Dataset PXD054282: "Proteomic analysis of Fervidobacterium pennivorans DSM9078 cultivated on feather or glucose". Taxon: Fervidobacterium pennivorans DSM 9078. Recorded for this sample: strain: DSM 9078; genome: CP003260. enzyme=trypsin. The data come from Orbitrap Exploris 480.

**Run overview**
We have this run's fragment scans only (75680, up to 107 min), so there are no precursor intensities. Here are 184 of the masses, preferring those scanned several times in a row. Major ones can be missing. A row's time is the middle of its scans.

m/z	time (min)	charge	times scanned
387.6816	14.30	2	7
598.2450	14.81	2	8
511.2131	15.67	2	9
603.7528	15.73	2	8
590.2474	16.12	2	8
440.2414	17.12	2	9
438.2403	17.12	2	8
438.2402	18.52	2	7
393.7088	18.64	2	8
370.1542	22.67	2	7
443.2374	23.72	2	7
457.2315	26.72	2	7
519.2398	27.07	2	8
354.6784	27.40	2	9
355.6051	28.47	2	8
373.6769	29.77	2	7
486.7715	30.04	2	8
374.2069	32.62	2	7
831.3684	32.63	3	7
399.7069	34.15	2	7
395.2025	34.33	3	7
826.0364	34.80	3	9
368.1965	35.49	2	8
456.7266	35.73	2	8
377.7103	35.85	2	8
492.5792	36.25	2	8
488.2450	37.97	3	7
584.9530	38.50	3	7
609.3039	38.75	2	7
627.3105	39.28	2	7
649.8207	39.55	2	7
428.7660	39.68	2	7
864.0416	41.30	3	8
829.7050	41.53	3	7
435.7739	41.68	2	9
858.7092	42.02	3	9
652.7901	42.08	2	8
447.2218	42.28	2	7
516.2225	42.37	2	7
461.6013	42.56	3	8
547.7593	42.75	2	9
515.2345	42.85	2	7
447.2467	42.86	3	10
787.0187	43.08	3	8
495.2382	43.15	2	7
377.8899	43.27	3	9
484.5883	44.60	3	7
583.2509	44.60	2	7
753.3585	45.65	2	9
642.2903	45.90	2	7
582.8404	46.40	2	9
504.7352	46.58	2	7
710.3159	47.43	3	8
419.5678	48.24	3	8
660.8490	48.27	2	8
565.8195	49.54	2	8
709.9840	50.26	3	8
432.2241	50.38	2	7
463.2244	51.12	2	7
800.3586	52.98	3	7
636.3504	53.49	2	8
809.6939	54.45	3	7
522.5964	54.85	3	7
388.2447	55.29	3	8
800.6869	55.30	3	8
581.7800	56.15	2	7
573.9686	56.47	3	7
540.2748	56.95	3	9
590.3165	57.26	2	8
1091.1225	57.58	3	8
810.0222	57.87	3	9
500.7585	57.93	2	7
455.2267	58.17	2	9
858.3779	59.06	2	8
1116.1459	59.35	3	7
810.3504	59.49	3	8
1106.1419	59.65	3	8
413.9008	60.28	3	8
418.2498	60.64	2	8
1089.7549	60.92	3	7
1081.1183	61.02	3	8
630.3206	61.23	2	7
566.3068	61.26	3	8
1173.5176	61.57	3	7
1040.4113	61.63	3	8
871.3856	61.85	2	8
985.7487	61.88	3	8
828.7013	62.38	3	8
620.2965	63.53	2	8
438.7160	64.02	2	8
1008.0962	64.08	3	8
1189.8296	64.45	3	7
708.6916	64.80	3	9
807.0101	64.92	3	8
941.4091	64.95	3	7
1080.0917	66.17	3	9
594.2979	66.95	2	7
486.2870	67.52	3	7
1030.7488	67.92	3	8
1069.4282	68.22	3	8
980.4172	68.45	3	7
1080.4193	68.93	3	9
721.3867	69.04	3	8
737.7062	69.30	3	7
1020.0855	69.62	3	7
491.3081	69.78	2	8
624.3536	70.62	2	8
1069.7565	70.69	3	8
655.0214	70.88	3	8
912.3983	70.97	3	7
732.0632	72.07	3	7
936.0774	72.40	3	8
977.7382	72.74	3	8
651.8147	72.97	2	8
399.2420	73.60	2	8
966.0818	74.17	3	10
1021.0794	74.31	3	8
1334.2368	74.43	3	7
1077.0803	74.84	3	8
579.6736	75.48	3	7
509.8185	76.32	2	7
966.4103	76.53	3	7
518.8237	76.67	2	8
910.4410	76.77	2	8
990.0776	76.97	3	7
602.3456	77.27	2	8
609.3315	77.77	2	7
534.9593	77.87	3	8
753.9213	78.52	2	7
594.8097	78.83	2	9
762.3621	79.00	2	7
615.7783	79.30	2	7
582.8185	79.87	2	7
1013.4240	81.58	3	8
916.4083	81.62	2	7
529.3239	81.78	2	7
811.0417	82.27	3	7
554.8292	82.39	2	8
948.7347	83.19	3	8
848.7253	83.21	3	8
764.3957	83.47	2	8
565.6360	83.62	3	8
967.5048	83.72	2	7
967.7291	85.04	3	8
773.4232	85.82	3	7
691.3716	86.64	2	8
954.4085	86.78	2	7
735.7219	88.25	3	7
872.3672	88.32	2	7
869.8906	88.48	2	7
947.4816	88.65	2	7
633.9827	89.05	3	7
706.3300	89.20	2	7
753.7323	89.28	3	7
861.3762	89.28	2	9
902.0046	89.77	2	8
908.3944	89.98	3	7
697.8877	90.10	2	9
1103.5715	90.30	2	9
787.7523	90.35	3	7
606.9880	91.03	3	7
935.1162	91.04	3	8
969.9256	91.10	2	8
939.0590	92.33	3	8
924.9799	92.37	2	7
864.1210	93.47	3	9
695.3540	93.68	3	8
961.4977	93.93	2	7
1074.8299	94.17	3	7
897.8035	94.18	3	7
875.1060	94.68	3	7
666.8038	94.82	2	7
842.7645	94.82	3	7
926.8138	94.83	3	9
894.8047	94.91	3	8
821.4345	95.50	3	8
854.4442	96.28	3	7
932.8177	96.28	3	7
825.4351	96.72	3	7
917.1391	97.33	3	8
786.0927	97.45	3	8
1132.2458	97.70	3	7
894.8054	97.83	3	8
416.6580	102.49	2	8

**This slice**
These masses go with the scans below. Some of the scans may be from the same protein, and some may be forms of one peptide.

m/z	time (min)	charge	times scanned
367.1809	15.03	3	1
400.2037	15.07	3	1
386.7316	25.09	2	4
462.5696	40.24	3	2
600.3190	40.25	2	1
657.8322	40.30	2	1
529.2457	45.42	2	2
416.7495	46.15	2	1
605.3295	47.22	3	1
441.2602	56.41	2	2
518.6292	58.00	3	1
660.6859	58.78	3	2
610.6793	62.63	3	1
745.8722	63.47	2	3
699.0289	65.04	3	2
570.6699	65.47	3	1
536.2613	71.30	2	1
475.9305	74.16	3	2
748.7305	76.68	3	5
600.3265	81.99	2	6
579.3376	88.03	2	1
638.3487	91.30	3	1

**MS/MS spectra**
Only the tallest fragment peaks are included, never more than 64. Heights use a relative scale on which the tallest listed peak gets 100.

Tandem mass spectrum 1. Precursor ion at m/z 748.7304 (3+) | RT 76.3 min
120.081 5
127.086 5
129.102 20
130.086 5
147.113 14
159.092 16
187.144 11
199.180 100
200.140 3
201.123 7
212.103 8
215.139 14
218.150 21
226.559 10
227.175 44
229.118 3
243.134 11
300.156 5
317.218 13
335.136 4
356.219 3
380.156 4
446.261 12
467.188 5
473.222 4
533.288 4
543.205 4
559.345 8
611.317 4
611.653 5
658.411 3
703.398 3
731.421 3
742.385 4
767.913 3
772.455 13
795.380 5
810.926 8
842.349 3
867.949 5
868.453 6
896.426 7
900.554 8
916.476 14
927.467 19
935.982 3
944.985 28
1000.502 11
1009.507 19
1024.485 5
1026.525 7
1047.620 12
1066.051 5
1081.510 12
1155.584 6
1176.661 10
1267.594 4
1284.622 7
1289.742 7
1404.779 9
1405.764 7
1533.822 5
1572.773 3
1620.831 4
Best match: ILEGPNSEDLEFKNVIEVAK, high
Ion assignments:
  120.081 imm. F
  129.102 y1-H2O
  130.086 y1-NH3
  147.113 y1
  199.180 a2
  200.140 y2-H2O
  201.123 y2-NH3
  212.103 PN internal
  215.139 LE-CO internal
  218.150 y2
  227.175 b2
  229.118 DL internal
  243.134 LE internal
  300.156 LEG internal
  317.218 y3
  356.219 b3
  446.261 y4
  543.205 PNSED internal
  559.345 y5
  658.411 y6
  772.455 y7
  810.926 y14++
  867.949 y15++
  868.453 y15++ 13C
  900.554 y8
  916.476 y16++
  935.982 y17-H2O++
  944.985 y17++
  1000.502 y18-H2O++
  1009.507 y18++
  1047.620 y9
  1066.051 y19++
  1176.661 y10
  1289.742 y11
  1404.779 y12
  1533.822 y13

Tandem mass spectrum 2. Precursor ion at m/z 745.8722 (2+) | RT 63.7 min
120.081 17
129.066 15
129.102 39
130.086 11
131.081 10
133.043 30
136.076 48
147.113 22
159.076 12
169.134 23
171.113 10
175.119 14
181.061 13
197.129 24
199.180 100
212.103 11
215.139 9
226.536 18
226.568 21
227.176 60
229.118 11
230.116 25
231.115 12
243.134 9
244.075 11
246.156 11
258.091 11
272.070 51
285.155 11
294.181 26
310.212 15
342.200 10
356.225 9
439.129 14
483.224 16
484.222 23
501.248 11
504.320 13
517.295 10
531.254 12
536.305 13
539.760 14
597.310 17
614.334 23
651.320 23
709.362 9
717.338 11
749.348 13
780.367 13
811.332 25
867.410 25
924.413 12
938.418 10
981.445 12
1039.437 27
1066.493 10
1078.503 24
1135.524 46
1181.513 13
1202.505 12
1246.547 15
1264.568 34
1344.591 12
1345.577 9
Against scan 1, the neutral mass is about 753.44 Da lighter. The peaks in common include that scan's b2 and y1. Moved by the same mass, divided by the ion's charge: that scan's y9 to 294.181 (y2 here), y11 to 536.305 (y4 here), y13 to 780.367 (y6 here), y16++ to 539.760 (y9++ here).
Best match: ILEGPNSEDLEFK, high
Ion assignments:
  120.081 imm. F
  129.102 y1-H2O
  130.086 y1-NH3
  147.113 y1
  199.180 a2
  227.176 b2
  294.181 y2
  536.305 y4
  539.760 y9++
  780.367 y6
  867.410 y7
  938.418 b9-NH3
  981.445 y8
  1078.503 y9
  1135.524 y10
  1246.547 y11-H2O
  1264.568 y11

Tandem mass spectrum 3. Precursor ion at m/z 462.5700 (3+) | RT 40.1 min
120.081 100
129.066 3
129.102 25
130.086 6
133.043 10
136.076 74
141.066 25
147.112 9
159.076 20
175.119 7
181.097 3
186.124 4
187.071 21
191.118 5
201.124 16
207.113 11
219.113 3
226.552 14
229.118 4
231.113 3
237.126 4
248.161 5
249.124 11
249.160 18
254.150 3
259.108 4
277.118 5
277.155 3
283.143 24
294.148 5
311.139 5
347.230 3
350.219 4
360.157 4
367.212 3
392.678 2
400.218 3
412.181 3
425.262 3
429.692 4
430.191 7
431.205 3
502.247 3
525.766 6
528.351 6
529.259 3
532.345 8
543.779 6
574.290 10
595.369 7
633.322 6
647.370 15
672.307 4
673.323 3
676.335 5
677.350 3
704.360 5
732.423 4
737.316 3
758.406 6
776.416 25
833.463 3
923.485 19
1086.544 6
Best match: ADIYFEDGKVTK, high
Ion assignments:
  120.081 imm. F
  129.102 y1-H2O
  130.086 y1-NH3
  136.076 imm. Y
  147.112 y1
  159.076 a2
  186.124 GK internal
  187.071 b2
  201.124 VT internal
  229.118 DI internal
  248.161 y2
  249.124 FE-CO internal
  249.160 IY-CO internal
  259.108 FE-H2O internal
  277.118 FE internal
  277.155 IY internal
  283.143 YF-CO internal
  311.139 YF internal
  347.230 y3
  400.218 DGKV internal
  430.191 EDGK internal
  532.345 y5
  543.779 y9++
  647.370 y6
  758.406 y7-H2O
  776.416 y7
  923.485 y8
  1086.544 y9

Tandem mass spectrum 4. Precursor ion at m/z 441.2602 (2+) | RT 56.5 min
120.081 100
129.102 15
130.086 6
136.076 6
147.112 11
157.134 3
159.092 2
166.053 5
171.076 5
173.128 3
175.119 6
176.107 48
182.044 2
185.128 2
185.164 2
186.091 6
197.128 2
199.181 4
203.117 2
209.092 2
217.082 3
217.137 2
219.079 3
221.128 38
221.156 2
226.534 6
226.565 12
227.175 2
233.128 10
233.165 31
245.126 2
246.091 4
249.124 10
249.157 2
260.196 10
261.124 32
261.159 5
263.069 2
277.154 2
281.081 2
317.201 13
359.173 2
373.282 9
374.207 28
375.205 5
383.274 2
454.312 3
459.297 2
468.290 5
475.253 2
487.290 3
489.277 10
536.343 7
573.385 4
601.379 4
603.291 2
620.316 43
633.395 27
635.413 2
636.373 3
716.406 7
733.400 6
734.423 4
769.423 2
Best match: FTPYIIK, fairly high
Ion assignments:
  120.081 imm. F
  129.102 y1-H2O
  130.086 y1-NH3
  136.076 imm. Y
  147.112 y1
  221.128 a2
  249.124 b2
  260.196 y2
  317.201 y5++
  373.282 y3
  374.207 PYI internal
  475.253 TPYI internal
  487.290 PYII internal
  536.343 y4
  633.395 y5

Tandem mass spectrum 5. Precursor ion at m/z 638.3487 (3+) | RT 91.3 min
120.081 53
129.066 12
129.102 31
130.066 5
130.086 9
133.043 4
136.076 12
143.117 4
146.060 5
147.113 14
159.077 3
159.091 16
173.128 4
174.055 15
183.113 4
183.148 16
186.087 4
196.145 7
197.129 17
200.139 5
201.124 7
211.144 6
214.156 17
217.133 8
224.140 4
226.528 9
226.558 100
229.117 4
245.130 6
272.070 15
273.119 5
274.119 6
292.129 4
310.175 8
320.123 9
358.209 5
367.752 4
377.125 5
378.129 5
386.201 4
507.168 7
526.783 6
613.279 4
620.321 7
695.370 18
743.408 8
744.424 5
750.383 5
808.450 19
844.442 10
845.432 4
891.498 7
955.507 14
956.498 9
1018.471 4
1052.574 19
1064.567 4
Best match: QISWAKFPFLSANIYK, fairly high
Ion assignments:
  120.081 imm. F
  129.102 y1-H2O
  130.086 y1-NH3
  136.076 imm. Y
  147.113 y1
  159.091 imm. W
  214.156 a2
  224.140 b2-H2O
  273.119 SAN internal
  310.175 y2
  358.209 PFL internal
  386.201 LSAN internal
  526.783 y9++
  695.370 y6
  808.450 y7
  844.442 b7-NH3
  955.507 y8
  1052.574 y9

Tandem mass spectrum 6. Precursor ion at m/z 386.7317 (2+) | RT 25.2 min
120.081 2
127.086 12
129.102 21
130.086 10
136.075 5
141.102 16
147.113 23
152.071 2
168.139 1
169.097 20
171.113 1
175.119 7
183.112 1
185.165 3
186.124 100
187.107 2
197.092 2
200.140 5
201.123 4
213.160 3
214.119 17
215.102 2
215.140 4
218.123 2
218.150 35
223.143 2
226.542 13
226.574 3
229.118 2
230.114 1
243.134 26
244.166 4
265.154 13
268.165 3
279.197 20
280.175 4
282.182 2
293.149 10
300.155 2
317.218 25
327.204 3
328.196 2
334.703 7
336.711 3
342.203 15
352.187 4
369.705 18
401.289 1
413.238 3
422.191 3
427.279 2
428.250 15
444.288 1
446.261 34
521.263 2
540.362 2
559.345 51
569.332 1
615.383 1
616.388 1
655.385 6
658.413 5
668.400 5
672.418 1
Compared with scan 1, the neutral mass is about 1471.72 Da lighter. Recurring here: scan 1's y1, y2, y3, y4, y5 and y6.
Best match: NVIEVAK, high
Ion assignments:
  129.102 y1-H2O
  130.086 y1-NH3
  147.113 y1
  171.113 VA internal
  185.165 VI-CO internal
  186.124 a2
  197.092 b2-NH3
  200.140 y2-H2O
  201.123 y2-NH3
  213.160 VI internal
  214.119 b2
  215.140 IE-CO internal
  218.150 y2
  229.118 EV internal
  243.134 IE internal
  280.175 y5++
  300.155 EVA internal
  317.218 y3
  327.204 b3
  342.203 VIE internal
  413.238 IEVA internal
  428.250 y4-H2O
  446.261 y4
  559.345 y5
  658.413 y6

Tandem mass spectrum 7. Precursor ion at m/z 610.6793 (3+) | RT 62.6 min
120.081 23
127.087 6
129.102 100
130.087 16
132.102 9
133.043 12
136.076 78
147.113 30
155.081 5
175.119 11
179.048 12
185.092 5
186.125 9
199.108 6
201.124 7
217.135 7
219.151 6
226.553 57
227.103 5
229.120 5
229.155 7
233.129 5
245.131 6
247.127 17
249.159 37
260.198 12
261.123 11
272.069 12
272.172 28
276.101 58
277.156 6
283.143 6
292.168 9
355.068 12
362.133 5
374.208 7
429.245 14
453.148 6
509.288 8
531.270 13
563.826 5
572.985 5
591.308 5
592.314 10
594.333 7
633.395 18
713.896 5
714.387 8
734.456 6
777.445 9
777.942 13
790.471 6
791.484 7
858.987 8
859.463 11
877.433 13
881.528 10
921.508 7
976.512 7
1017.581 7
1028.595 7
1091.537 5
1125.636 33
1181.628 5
Compared with scan 4, this peptide measures about 948.51 Da heavier. Shared peaks include that scan's y1, y2 and y5.
Best match: IYKDGKPFFTPYIIK, high
Ion assignments:
  120.081 imm. F
  129.102 y1-H2O
  130.087 y1-NH3
  136.076 imm. Y
  147.113 y1
  249.159 a2
  260.198 y2
  277.156 b2
  374.208 PYI internal
  572.985 y14+++
  633.395 y5
  734.456 y6
  777.445 y13++
  777.942 y13++ 13C
  858.987 y14++
  881.528 y7
  1028.595 y8
  1125.636 y9

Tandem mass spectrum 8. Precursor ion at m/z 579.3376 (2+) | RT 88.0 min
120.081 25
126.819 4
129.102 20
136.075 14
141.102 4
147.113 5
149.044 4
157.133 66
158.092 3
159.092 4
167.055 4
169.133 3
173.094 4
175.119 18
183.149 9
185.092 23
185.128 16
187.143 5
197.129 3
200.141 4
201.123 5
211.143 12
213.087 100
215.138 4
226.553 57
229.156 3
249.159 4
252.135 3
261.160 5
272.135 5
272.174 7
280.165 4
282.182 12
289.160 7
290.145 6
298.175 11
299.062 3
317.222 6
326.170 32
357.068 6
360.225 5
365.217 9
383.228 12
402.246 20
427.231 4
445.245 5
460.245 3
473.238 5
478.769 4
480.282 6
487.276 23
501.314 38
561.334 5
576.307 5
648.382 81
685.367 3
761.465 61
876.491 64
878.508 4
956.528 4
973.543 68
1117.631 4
Best match: ALPDIFVLNR, high
Ion assignments:
  120.081 imm. F
  157.133 a2
  158.092 y1-NH3
  175.119 y1
  183.149 LP-CO internal
  185.092 PD-CO internal
  185.128 b2
  211.143 LP internal
  213.087 PD internal
  261.160 IF internal
  272.135 y2-NH3
  282.182 b3
  289.160 y2
  326.170 LPD internal
  360.225 IFV internal
  402.246 y3
  473.238 PDIF internal
  487.276 y8++
  501.314 y4
  648.382 y5
  761.465 y6
  876.491 y7
  973.543 y8

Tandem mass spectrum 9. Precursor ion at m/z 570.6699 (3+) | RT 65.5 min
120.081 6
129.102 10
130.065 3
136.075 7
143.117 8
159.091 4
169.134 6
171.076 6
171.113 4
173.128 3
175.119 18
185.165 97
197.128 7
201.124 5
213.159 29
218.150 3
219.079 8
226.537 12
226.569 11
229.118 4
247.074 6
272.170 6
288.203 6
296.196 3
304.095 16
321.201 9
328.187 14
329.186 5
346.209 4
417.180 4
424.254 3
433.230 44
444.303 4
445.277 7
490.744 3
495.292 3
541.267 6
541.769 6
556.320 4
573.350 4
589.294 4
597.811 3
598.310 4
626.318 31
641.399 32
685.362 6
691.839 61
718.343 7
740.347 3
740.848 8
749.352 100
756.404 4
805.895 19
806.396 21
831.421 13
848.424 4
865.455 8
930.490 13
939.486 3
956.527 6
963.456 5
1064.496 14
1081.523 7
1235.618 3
Best match: VTKIEWQAIPVVQAK, fairly high
Ion assignments:
  129.102 y1-H2O
  159.091 imm. W
  173.128 a2
  201.124 b2
  218.150 y2
  321.201 y6++
  329.186 y3-NH3
  346.209 y3
  445.277 y4
  641.399 y6
  939.486 b8-NH3
  956.527 b8

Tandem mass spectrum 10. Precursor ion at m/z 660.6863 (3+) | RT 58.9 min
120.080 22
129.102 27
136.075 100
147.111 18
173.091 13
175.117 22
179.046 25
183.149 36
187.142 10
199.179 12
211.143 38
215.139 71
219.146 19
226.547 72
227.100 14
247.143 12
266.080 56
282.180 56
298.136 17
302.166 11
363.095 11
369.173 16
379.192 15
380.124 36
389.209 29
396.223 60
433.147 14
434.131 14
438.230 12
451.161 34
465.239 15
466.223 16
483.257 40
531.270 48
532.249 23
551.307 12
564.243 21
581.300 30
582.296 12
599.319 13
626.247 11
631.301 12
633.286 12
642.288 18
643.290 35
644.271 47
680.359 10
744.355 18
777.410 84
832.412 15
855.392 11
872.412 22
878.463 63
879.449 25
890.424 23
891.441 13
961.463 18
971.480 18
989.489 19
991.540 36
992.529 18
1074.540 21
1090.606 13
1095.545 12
Best match: EAGKNVYQVITPEAAYVK, fairly high
Ion assignments:
  129.102 y1-H2O
  136.075 imm. Y
  147.111 y1
  173.091 a2
  298.136 PEA internal
  369.173 b4-NH3
  389.209 y7++
  551.307 y5
  581.300 b6-H2O
  582.296 b6-NH3
  599.319 b6
  631.301 PEAAYV internal
  680.359 y6
  744.355 b7-H2O
  777.410 y7
  872.412 b8-H2O
  878.463 y8
  890.424 b8
  971.480 b9-H2O
  989.489 b9
  991.540 y9
  1090.606 y10

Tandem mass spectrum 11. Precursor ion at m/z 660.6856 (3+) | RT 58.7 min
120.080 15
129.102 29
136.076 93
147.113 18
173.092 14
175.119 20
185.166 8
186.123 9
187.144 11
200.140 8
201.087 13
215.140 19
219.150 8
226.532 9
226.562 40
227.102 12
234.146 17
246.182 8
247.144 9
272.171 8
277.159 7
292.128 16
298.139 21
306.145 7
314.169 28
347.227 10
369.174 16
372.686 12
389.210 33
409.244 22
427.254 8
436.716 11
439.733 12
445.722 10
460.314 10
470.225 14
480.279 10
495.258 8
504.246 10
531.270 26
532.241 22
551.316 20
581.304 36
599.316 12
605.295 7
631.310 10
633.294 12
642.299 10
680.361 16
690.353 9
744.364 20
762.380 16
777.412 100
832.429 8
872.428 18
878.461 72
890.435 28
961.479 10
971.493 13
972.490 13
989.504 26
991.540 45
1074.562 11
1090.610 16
The same precursor as scan 10 and at about the same time. The peaks in common include that scan's y1, y5, y6, y7, y7++, y8, y9 and y10.
Best match: EAGKNVYQVITPEAAYVK, high
Ion assignments:
  129.102 y1-H2O
  136.076 imm. Y
  147.113 y1
  173.092 a2
  186.123 GK internal
  187.144 IT-CO internal
  201.087 b2
  215.140 IT internal
  227.102 PE internal
  246.182 y2
  292.128 YQ internal
  298.139 PEA internal
  306.145 AAY internal
  369.174 b4-NH3
  372.686 b7-H2O++
  389.210 y7++
  409.244 y3
  436.716 b8-H2O++
  439.733 y8++
  445.722 b8++
  480.279 y4
  495.258 b9++
  532.241 PEAAY internal
  551.316 y5
  581.304 b6-H2O
  599.316 b6
  631.310 PEAAYV internal
  680.361 y6
  744.364 b7-H2O
  762.380 b7
  777.412 y7
  872.428 b8-H2O
  878.461 y8
  890.435 b8
  971.493 b9-H2O
  972.490 b9-H2O 13C
  989.504 b9
  991.540 y9
  1090.610 y10

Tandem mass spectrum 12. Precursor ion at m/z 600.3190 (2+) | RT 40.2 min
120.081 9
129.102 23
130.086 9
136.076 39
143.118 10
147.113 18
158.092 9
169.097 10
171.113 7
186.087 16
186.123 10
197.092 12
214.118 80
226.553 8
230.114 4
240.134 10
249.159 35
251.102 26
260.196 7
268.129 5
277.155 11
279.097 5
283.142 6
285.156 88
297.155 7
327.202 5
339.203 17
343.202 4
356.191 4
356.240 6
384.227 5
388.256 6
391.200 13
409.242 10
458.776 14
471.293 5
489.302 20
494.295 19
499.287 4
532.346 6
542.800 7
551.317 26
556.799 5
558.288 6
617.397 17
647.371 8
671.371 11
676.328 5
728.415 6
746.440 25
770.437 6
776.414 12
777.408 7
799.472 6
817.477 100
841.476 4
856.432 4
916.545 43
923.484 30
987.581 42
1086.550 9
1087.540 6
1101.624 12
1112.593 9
Relative to scan 3, this peptide measures about 186.06 Da lighter. Recurring here: scan 3's y1, y5, y6, y7, y8 and y9.
Best match: IYFEDGKVTK, fairly high
Ion assignments:
  120.081 imm. F
  129.102 y1-H2O
  130.086 y1-NH3
  136.076 imm. Y
  147.113 y1
  249.159 a2
  277.155 b2
  532.346 y5
  647.371 y6
  776.414 y7
  923.484 y8
  1086.550 y9

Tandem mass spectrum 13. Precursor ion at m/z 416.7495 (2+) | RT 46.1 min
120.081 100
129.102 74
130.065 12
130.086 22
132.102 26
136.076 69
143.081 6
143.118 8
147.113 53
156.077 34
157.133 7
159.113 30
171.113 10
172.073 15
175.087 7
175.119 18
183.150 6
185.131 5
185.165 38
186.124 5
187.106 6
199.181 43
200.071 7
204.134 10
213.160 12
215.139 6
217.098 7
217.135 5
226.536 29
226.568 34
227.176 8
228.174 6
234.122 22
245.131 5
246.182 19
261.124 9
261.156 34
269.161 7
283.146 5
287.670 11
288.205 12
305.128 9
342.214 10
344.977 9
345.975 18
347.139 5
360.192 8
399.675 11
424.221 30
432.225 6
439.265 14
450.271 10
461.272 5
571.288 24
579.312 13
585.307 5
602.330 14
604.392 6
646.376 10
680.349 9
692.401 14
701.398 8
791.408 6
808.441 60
Best match: KVNPYVL, medium
Ion assignments:
  132.102 y1
  136.076 imm. Y
  213.160 y2-H2O
  228.174 b2
  342.214 b3
  439.265 b4
  585.307 b5-NH3
  602.330 b5
  701.398 b6

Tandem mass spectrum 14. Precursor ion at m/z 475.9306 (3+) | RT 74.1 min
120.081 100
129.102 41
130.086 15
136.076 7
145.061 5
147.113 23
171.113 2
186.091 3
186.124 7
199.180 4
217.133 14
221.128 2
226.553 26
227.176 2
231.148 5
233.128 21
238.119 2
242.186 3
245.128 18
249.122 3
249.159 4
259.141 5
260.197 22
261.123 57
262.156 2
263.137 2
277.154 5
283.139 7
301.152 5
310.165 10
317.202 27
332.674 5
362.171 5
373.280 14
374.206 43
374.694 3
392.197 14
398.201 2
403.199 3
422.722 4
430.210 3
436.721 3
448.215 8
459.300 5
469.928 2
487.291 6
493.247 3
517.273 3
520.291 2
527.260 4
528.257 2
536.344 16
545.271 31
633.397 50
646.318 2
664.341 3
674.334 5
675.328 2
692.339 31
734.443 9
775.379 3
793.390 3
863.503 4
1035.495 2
Against scan 7, the neutral mass is about 404.25 Da lighter. Recurring here: scan 7's y1, y2, y5 and y6.
Best match: DGKPFFTPYIIK, high
Ion assignments:
  120.081 imm. F
  129.102 y1-H2O
  130.086 y1-NH3
  136.076 imm. Y
  145.061 a2
  147.113 y1
  186.124 GK internal
  199.180 II-CO internal
  217.133 PF-CO internal
  221.128 FT-CO internal
  227.176 II internal
  233.128 PY-CO internal
  242.186 y2-H2O
  245.128 PF internal
  249.122 FT internal
  249.159 YI-CO internal
  260.197 y2
  261.123 PY internal
  277.154 YI internal
  283.139 b3-H2O
  301.152 b3
  317.202 y5++
  362.171 TPY internal
  373.280 y3
  374.206 PYI internal
  392.197 PFF internal
  398.201 b4
  436.721 b8-H2O++
  469.928 prec-H2O+++
  487.291 PYII internal
  493.247 PFFT internal
  517.273 a5
  520.291 KPFF internal
  527.260 b9++
  536.344 y4
  545.271 b5
  633.397 y5
  664.341 a6
  674.334 b6-H2O
  692.339 b6
  734.443 y6
  775.379 b7-H2O
  793.390 b7
  863.503 y7-H2O
  1035.495 b9-H2O

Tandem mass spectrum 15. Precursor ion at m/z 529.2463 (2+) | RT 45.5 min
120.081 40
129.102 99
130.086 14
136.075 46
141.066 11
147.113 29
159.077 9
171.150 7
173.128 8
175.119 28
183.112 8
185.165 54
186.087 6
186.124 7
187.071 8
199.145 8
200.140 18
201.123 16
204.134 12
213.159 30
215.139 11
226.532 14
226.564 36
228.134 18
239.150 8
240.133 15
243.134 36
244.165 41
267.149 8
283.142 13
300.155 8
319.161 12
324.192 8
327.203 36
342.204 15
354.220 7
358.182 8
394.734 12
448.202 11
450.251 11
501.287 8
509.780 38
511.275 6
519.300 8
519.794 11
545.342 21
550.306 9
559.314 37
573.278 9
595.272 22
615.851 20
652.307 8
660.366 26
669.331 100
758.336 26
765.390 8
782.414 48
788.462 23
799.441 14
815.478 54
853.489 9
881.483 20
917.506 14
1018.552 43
Compared with scan 3, this peptide measures about 328.21 Da lighter. Shared peaks include that scan's b2 and y1. Moved by the same mass: scan 3's y5 to 204.134 (y2 here), y6 to 319.161 (y3 here), y7 to 448.202 (y4 here), y8 to 595.272 (y5 here), y9 to 758.336 (y6 here).
Best match: ADIYFEDGK, high
Ion assignments:
  120.081 imm. F
  129.102 y1-H2O
  130.086 y1-NH3
  136.075 imm. Y
  147.113 y1
  159.077 a2
  186.124 y2-H2O
  187.071 b2
  204.134 y2
  300.155 b3
  319.161 y3
  448.202 y4
  595.272 y5
  758.336 y6

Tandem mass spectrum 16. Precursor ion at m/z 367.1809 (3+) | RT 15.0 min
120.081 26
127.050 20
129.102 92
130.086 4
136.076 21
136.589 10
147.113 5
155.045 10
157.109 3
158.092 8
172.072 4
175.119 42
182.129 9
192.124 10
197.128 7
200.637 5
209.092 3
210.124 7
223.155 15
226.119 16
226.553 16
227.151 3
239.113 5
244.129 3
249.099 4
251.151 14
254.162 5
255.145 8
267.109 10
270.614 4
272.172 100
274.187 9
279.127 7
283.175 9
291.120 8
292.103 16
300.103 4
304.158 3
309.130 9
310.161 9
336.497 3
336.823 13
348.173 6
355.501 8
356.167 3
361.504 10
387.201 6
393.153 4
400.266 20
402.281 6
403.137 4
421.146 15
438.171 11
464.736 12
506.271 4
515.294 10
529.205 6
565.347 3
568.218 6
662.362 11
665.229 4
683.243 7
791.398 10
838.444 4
Best match: GNHEFDKPR, high
Ion assignments:
  120.081 imm. F
  136.589 y2++
  155.045 b2-NH3
  157.109 y1-H2O
  158.092 y1-NH3
  172.072 b2
  175.119 y1
  192.124 y3-NH3++
  200.637 y3++
  239.113 HE-CO internal
  244.129 DK internal
  249.099 HE-H2O internal
  254.162 y2-H2O
  255.145 y2-NH3
  267.109 HE internal
  272.172 y2
  291.120 b3-H2O
  292.103 b3-NH3
  309.130 b3
  310.161 y7+++
  348.173 y8+++
  361.504 prec-NH3+++
  387.201 y6-H2O++
  400.266 y3
  421.146 b4-NH3
  438.171 b4
  464.736 y7++
  515.294 y4
  529.205 HEFD internal
  568.218 b5-NH3
  662.362 y5
  683.243 b6-NH3
  791.398 y6

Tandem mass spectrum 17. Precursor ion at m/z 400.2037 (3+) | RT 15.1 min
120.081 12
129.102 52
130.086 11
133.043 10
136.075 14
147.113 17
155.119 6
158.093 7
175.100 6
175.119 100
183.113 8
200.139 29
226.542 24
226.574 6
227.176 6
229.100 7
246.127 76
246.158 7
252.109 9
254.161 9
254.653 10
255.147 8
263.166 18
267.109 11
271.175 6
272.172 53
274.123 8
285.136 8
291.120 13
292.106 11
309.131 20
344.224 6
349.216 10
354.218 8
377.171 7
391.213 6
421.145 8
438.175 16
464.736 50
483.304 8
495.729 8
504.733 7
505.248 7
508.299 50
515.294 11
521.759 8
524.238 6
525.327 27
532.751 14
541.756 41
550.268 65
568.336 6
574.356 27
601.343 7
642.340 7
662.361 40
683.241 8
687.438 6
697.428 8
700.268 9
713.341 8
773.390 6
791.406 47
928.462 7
Relative to scan 16, this peptide measures about 99.07 Da heavier. The peaks in common include that scan's y1, y2, y4, y5, y6 and y7++.
Best match: VGNHEFDKPR, high
Ion assignments:
  120.081 imm. F
  129.102 a2
  158.093 y1-NH3
  175.119 y1
  252.109 NH internal
  254.161 y2-H2O
  255.147 y2-NH3
  267.109 HE internal
  272.172 y2
  309.131 GNH internal
  438.175 GNHE internal
  464.736 y7++
  515.294 y4
  521.759 y8++
  541.756 y9-NH3++
  550.268 y9++
  662.361 y5
  773.390 y6-H2O
  791.406 y6
  928.462 y7

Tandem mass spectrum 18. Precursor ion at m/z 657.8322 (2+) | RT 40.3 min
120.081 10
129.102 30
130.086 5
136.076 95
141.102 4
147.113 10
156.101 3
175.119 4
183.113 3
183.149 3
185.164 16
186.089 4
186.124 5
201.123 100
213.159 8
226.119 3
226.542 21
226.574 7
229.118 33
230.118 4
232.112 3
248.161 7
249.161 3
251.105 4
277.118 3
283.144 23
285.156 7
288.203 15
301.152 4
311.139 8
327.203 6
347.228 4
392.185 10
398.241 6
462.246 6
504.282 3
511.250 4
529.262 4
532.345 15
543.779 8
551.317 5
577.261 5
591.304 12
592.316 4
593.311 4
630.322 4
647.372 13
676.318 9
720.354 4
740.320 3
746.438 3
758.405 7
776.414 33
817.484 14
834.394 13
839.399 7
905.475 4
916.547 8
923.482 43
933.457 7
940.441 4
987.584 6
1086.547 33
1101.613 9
Compared with scan 3, this peptide measures about 71.04 Da lighter. Shared peaks include that scan's y2, y3, y5, y6, y7, y8, y9 and y9++.
Best match: DIYFEDGKVTK, high
Ion assignments:
  120.081 imm. F
  129.102 y1-H2O
  130.086 y1-NH3
  136.076 imm. Y
  147.113 y1
  186.124 GK internal
  201.123 a2
  229.118 b2
  248.161 y2
  277.118 FE internal
  283.144 YF-CO internal
  301.152 DGK internal
  311.139 YF internal
  347.228 y3
  392.185 b3
  462.246 y8++
  532.345 y5
  543.779 y9++
  647.372 y6
  758.405 y7-H2O
  776.414 y7
  905.475 y8-H2O
  923.482 y8
  1086.547 y9

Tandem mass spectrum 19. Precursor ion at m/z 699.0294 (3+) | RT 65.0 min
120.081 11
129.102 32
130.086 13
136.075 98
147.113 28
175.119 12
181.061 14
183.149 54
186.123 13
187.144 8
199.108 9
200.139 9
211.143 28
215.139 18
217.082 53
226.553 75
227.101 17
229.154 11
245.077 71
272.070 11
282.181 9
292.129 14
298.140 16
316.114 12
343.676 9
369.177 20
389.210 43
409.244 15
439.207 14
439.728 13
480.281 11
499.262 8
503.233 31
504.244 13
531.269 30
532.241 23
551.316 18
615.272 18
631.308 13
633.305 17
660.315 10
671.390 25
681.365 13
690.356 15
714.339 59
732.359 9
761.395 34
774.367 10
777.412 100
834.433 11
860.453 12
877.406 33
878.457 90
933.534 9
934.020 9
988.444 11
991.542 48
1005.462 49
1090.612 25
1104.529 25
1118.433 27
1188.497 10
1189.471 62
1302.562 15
Compared with scan 10, this peptide measures about 115.03 Da heavier. Shared peaks include scan 10's y1, y5, y7, y7++, y8, y9 and y10. Moved by the same mass: scan 10's b6 to 714.339 (b7 here), b8 to 1005.462 (b9 here), b9 to 1104.529 (b10 here).
Best match: DEAGKNVYQVITPEAAYVK, high
Ion assignments:
  129.102 y1-H2O
  130.086 y1-NH3
  136.075 imm. Y
  147.113 y1
  186.123 GK internal
  187.144 IT-CO internal
  199.108 TP internal
  215.139 IT internal
  217.082 a2
  227.101 PE internal
  229.154 y2-NH3
  245.077 b2
  292.129 YQ internal
  298.140 PEA internal
  316.114 b3
  369.177 PEAA internal
  389.210 y7++
  409.244 y3
  439.207 b8++
  439.728 y8++
  480.281 y4
  503.233 b9++
  532.241 PEAAY internal
  551.316 y5
  615.272 b6
  631.308 PEAAYV internal
  714.339 b7
  777.412 y7
  860.453 y8-H2O
  877.406 b8
  878.457 y8
  988.444 b9-NH3
  991.542 y9
  1005.462 b9
  1090.612 y10
  1104.529 b10

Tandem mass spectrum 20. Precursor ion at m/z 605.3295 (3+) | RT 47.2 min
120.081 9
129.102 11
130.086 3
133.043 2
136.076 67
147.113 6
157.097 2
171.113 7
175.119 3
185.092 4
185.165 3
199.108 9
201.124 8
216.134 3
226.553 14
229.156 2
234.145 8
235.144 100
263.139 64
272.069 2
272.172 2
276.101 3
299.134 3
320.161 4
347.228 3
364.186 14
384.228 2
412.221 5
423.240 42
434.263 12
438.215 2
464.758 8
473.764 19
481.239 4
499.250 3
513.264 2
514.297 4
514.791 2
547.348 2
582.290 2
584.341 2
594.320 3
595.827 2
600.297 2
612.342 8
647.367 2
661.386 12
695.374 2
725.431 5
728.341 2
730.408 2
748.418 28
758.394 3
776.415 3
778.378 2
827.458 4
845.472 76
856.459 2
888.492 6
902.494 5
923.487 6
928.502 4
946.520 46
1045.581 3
Best match: VLGRADIYFEDGKVTK picked at isotope +3, fairly high
Ion assignments:
  120.081 imm. F
  129.102 y1-H2O
  130.086 y1-NH3
  136.076 imm. Y
  147.113 y1
  185.165 a2
  347.228 y3
  612.342 b6
  647.367 y6
  725.431 b7
  758.394 y7-H2O
  776.415 y7
  856.459 y15++
  888.492 b8
  923.487 y8

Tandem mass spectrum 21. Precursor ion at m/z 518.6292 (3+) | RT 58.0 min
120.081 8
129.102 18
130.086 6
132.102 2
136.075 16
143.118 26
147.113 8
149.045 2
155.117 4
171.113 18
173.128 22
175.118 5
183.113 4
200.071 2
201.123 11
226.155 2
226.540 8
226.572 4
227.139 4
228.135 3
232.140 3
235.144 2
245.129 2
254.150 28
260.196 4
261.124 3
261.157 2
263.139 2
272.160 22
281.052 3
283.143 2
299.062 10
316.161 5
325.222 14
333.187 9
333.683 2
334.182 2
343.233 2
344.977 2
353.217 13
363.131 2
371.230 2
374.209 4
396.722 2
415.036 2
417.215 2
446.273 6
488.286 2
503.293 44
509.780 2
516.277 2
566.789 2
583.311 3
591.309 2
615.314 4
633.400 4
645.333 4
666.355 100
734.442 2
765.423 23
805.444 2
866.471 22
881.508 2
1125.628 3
Against scan 14, this peptide measures about 128.10 Da heavier. The peaks in common include that scan's y1, y2, y5 and y6. Shifted by that mass, divided by the ion's charge: scan 14's b9++ to 591.309 (b10++ here).
Best match: KDGKPFFTPYIIK, fairly high
Ion assignments:
  120.081 imm. F
  129.102 y1-H2O
  130.086 y1-NH3
  136.075 imm. Y
  147.113 y1
  260.196 y2
  283.143 b3-H2O
  509.780 b9++
  591.309 b10++
  633.400 y5
  734.442 y6
  881.508 y7
  1125.628 y9

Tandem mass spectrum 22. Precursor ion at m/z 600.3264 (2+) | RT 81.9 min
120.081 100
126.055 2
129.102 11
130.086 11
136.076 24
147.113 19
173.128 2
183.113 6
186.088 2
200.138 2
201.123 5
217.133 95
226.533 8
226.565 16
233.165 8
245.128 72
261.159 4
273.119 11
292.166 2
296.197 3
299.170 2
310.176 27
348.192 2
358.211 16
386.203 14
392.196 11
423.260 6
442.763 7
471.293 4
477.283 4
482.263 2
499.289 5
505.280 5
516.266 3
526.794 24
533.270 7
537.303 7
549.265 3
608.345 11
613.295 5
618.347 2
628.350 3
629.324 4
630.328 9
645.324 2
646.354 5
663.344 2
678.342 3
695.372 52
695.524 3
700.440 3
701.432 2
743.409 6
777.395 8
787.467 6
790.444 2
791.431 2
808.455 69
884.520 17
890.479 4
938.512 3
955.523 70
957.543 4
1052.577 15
Relative to scan 5, this peptide measures about 713.39 Da lighter. Recurring here: that scan's y1, y2, y6, y7, y8, y9 and y9++.
Best match: FPFLSANIYK, high
Ion assignments:
  120.081 imm. F
  129.102 y1-H2O
  130.086 y1-NH3
  136.076 imm. Y
  147.113 y1
  173.128 LS-CO internal
  183.113 LS-H2O internal
  186.088 AN internal
  201.123 LS internal
  217.133 a2
  233.165 FL-CO internal
  245.128 b2
  261.159 FL internal
  273.119 SAN internal
  292.166 y2-H2O
  299.170 ANI internal
  310.176 y2
  348.192 y6++
  358.211 PFL internal
  386.203 LSAN internal
  392.196 b3
  423.260 y3
  477.283 a4
  505.280 b4
  526.794 y9++
  537.303 y4
  608.345 y5
  630.328 PFLSAN internal
  663.344 b6
  678.342 y6-NH3
  695.372 y6
  777.395 b7
  790.444 y7-H2O
  791.431 y7-NH3
  808.455 y7
  890.479 b8
  955.523 y8
  1052.577 y9

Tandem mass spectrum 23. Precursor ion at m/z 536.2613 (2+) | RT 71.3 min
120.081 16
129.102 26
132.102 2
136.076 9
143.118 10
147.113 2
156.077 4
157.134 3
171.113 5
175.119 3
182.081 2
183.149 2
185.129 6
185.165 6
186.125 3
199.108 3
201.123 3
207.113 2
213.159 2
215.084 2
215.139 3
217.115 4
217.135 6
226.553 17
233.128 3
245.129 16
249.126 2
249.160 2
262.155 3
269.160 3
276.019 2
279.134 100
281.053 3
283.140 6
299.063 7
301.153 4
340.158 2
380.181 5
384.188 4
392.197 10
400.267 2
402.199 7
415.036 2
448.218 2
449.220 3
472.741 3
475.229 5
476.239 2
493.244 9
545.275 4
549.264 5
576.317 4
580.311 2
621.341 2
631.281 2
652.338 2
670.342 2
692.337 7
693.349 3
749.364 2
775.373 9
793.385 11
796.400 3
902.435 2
Against scan 14, this peptide measures about 354.26 Da lighter. The peaks in common include scan 14's b3, b5, b6 and b7. Shifted by that mass: that scan's y4 to 182.081 (y1 here), y5 to 279.134 (y2 here), y6 to 380.181 (y3 here).
Best match: DGKPFFTPY, high
Ion assignments:
  120.081 imm. F
  136.076 imm. Y
  171.113 TP-CO internal
  182.081 y1
  186.125 GK internal
  199.108 TP internal
  217.135 PF-CO internal
  245.129 PF internal
  249.126 FT internal
  279.134 y2
  283.140 b3-H2O
  301.153 b3
  380.181 y3
  392.197 PFF internal
  493.244 PFFT internal
  545.275 b5
  692.337 b6
  775.373 b7-H2O
  793.385 b7

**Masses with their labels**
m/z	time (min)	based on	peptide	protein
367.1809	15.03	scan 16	GNHEFDKPR	5'-nucleotidase/2',3'-cyclic phosphodiesterase-like hydrolase (H9UBY3)
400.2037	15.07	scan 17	VGNHEFDKPR	5'-nucleotidase/2',3'-cyclic phosphodiesterase-like hydrolase (H9UBY3)
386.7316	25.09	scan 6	NVIEVAK	5'-nucleotidase/2',3'-cyclic phosphodiesterase-like hydrolase (H9UBY3)
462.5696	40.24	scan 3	ADIYFEDGKVTK	5'-nucleotidase/2',3'-cyclic phosphodiesterase-like hydrolase (H9UBY3)
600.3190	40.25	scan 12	IYFEDGKVTK	5'-nucleotidase/2',3'-cyclic phosphodiesterase-like hydrolase (H9UBY3)
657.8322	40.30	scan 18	DIYFEDGKVTK	5'-nucleotidase/2',3'-cyclic phosphodiesterase-like hydrolase (H9UBY3)
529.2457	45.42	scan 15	ADIYFEDGK	5'-nucleotidase/2',3'-cyclic phosphodiesterase-like hydrolase (H9UBY3)
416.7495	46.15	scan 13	KVNPYVL (uncertain)	5'-nucleotidase/2',3'-cyclic phosphodiesterase-like hydrolase (H9UBY3), if the peptide is right
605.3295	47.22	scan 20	VLGRADIYFEDGKVTK picked at isotope +3	5'-nucleotidase/2',3'-cyclic phosphodiesterase-like hydrolase (H9UBY3)
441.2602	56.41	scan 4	FTPYIIK	5'-nucleotidase/2',3'-cyclic phosphodiesterase-like hydrolase (H9UBY3)
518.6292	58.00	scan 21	KDGKPFFTPYIIK	5'-nucleotidase/2',3'-cyclic phosphodiesterase-like hydrolase (H9UBY3)
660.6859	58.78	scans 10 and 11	EAGKNVYQVITPEAAYVK	5'-nucleotidase/2',3'-cyclic phosphodiesterase-like hydrolase (H9UBY3)
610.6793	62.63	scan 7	IYKDGKPFFTPYIIK	5'-nucleotidase/2',3'-cyclic phosphodiesterase-like hydrolase (H9UBY3)
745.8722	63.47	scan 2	ILEGPNSEDLEFK	5'-nucleotidase/2',3'-cyclic phosphodiesterase-like hydrolase (H9UBY3)
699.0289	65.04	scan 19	DEAGKNVYQVITPEAAYVK	5'-nucleotidase/2',3'-cyclic phosphodiesterase-like hydrolase (H9UBY3)
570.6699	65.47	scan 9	VTKIEWQAIPVVQAK	5'-nucleotidase/2',3'-cyclic phosphodiesterase-like hydrolase (H9UBY3)
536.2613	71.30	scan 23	DGKPFFTPY	5'-nucleotidase/2',3'-cyclic phosphodiesterase-like hydrolase (H9UBY3)
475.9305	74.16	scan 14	DGKPFFTPYIIK	5'-nucleotidase/2',3'-cyclic phosphodiesterase-like hydrolase (H9UBY3)
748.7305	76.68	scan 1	ILEGPNSEDLEFKNVIEVAK	5'-nucleotidase/2',3'-cyclic phosphodiesterase-like hydrolase (H9UBY3)
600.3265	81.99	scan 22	FPFLSANIYK	5'-nucleotidase/2',3'-cyclic phosphodiesterase-like hydrolase (H9UBY3)
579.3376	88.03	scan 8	ALPDIFVLNR	5'-nucleotidase/2',3'-cyclic phosphodiesterase-like hydrolase (H9UBY3)
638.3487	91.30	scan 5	QISWAKFPFLSANIYK	5'-nucleotidase/2',3'-cyclic phosphodiesterase-like hydrolase (H9UBY3)

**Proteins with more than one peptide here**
- Scans 1, 2, 3, 4, 5, 6, 7, 8, 9, 10, 11, 12, 14, 15, 16, 17, 18, 19, 20, 21, 22 and 23: 21 peptides of 5'-nucleotidase/2',3'-cyclic phosphodiesterase-like hydrolase (Ferpe_0915, H9UBY3). These scans cover residues 84-93, 101-110, 116-143, 162-181, 255-282 and 287-305 of its 508 residues. Scan 13 may belong here too.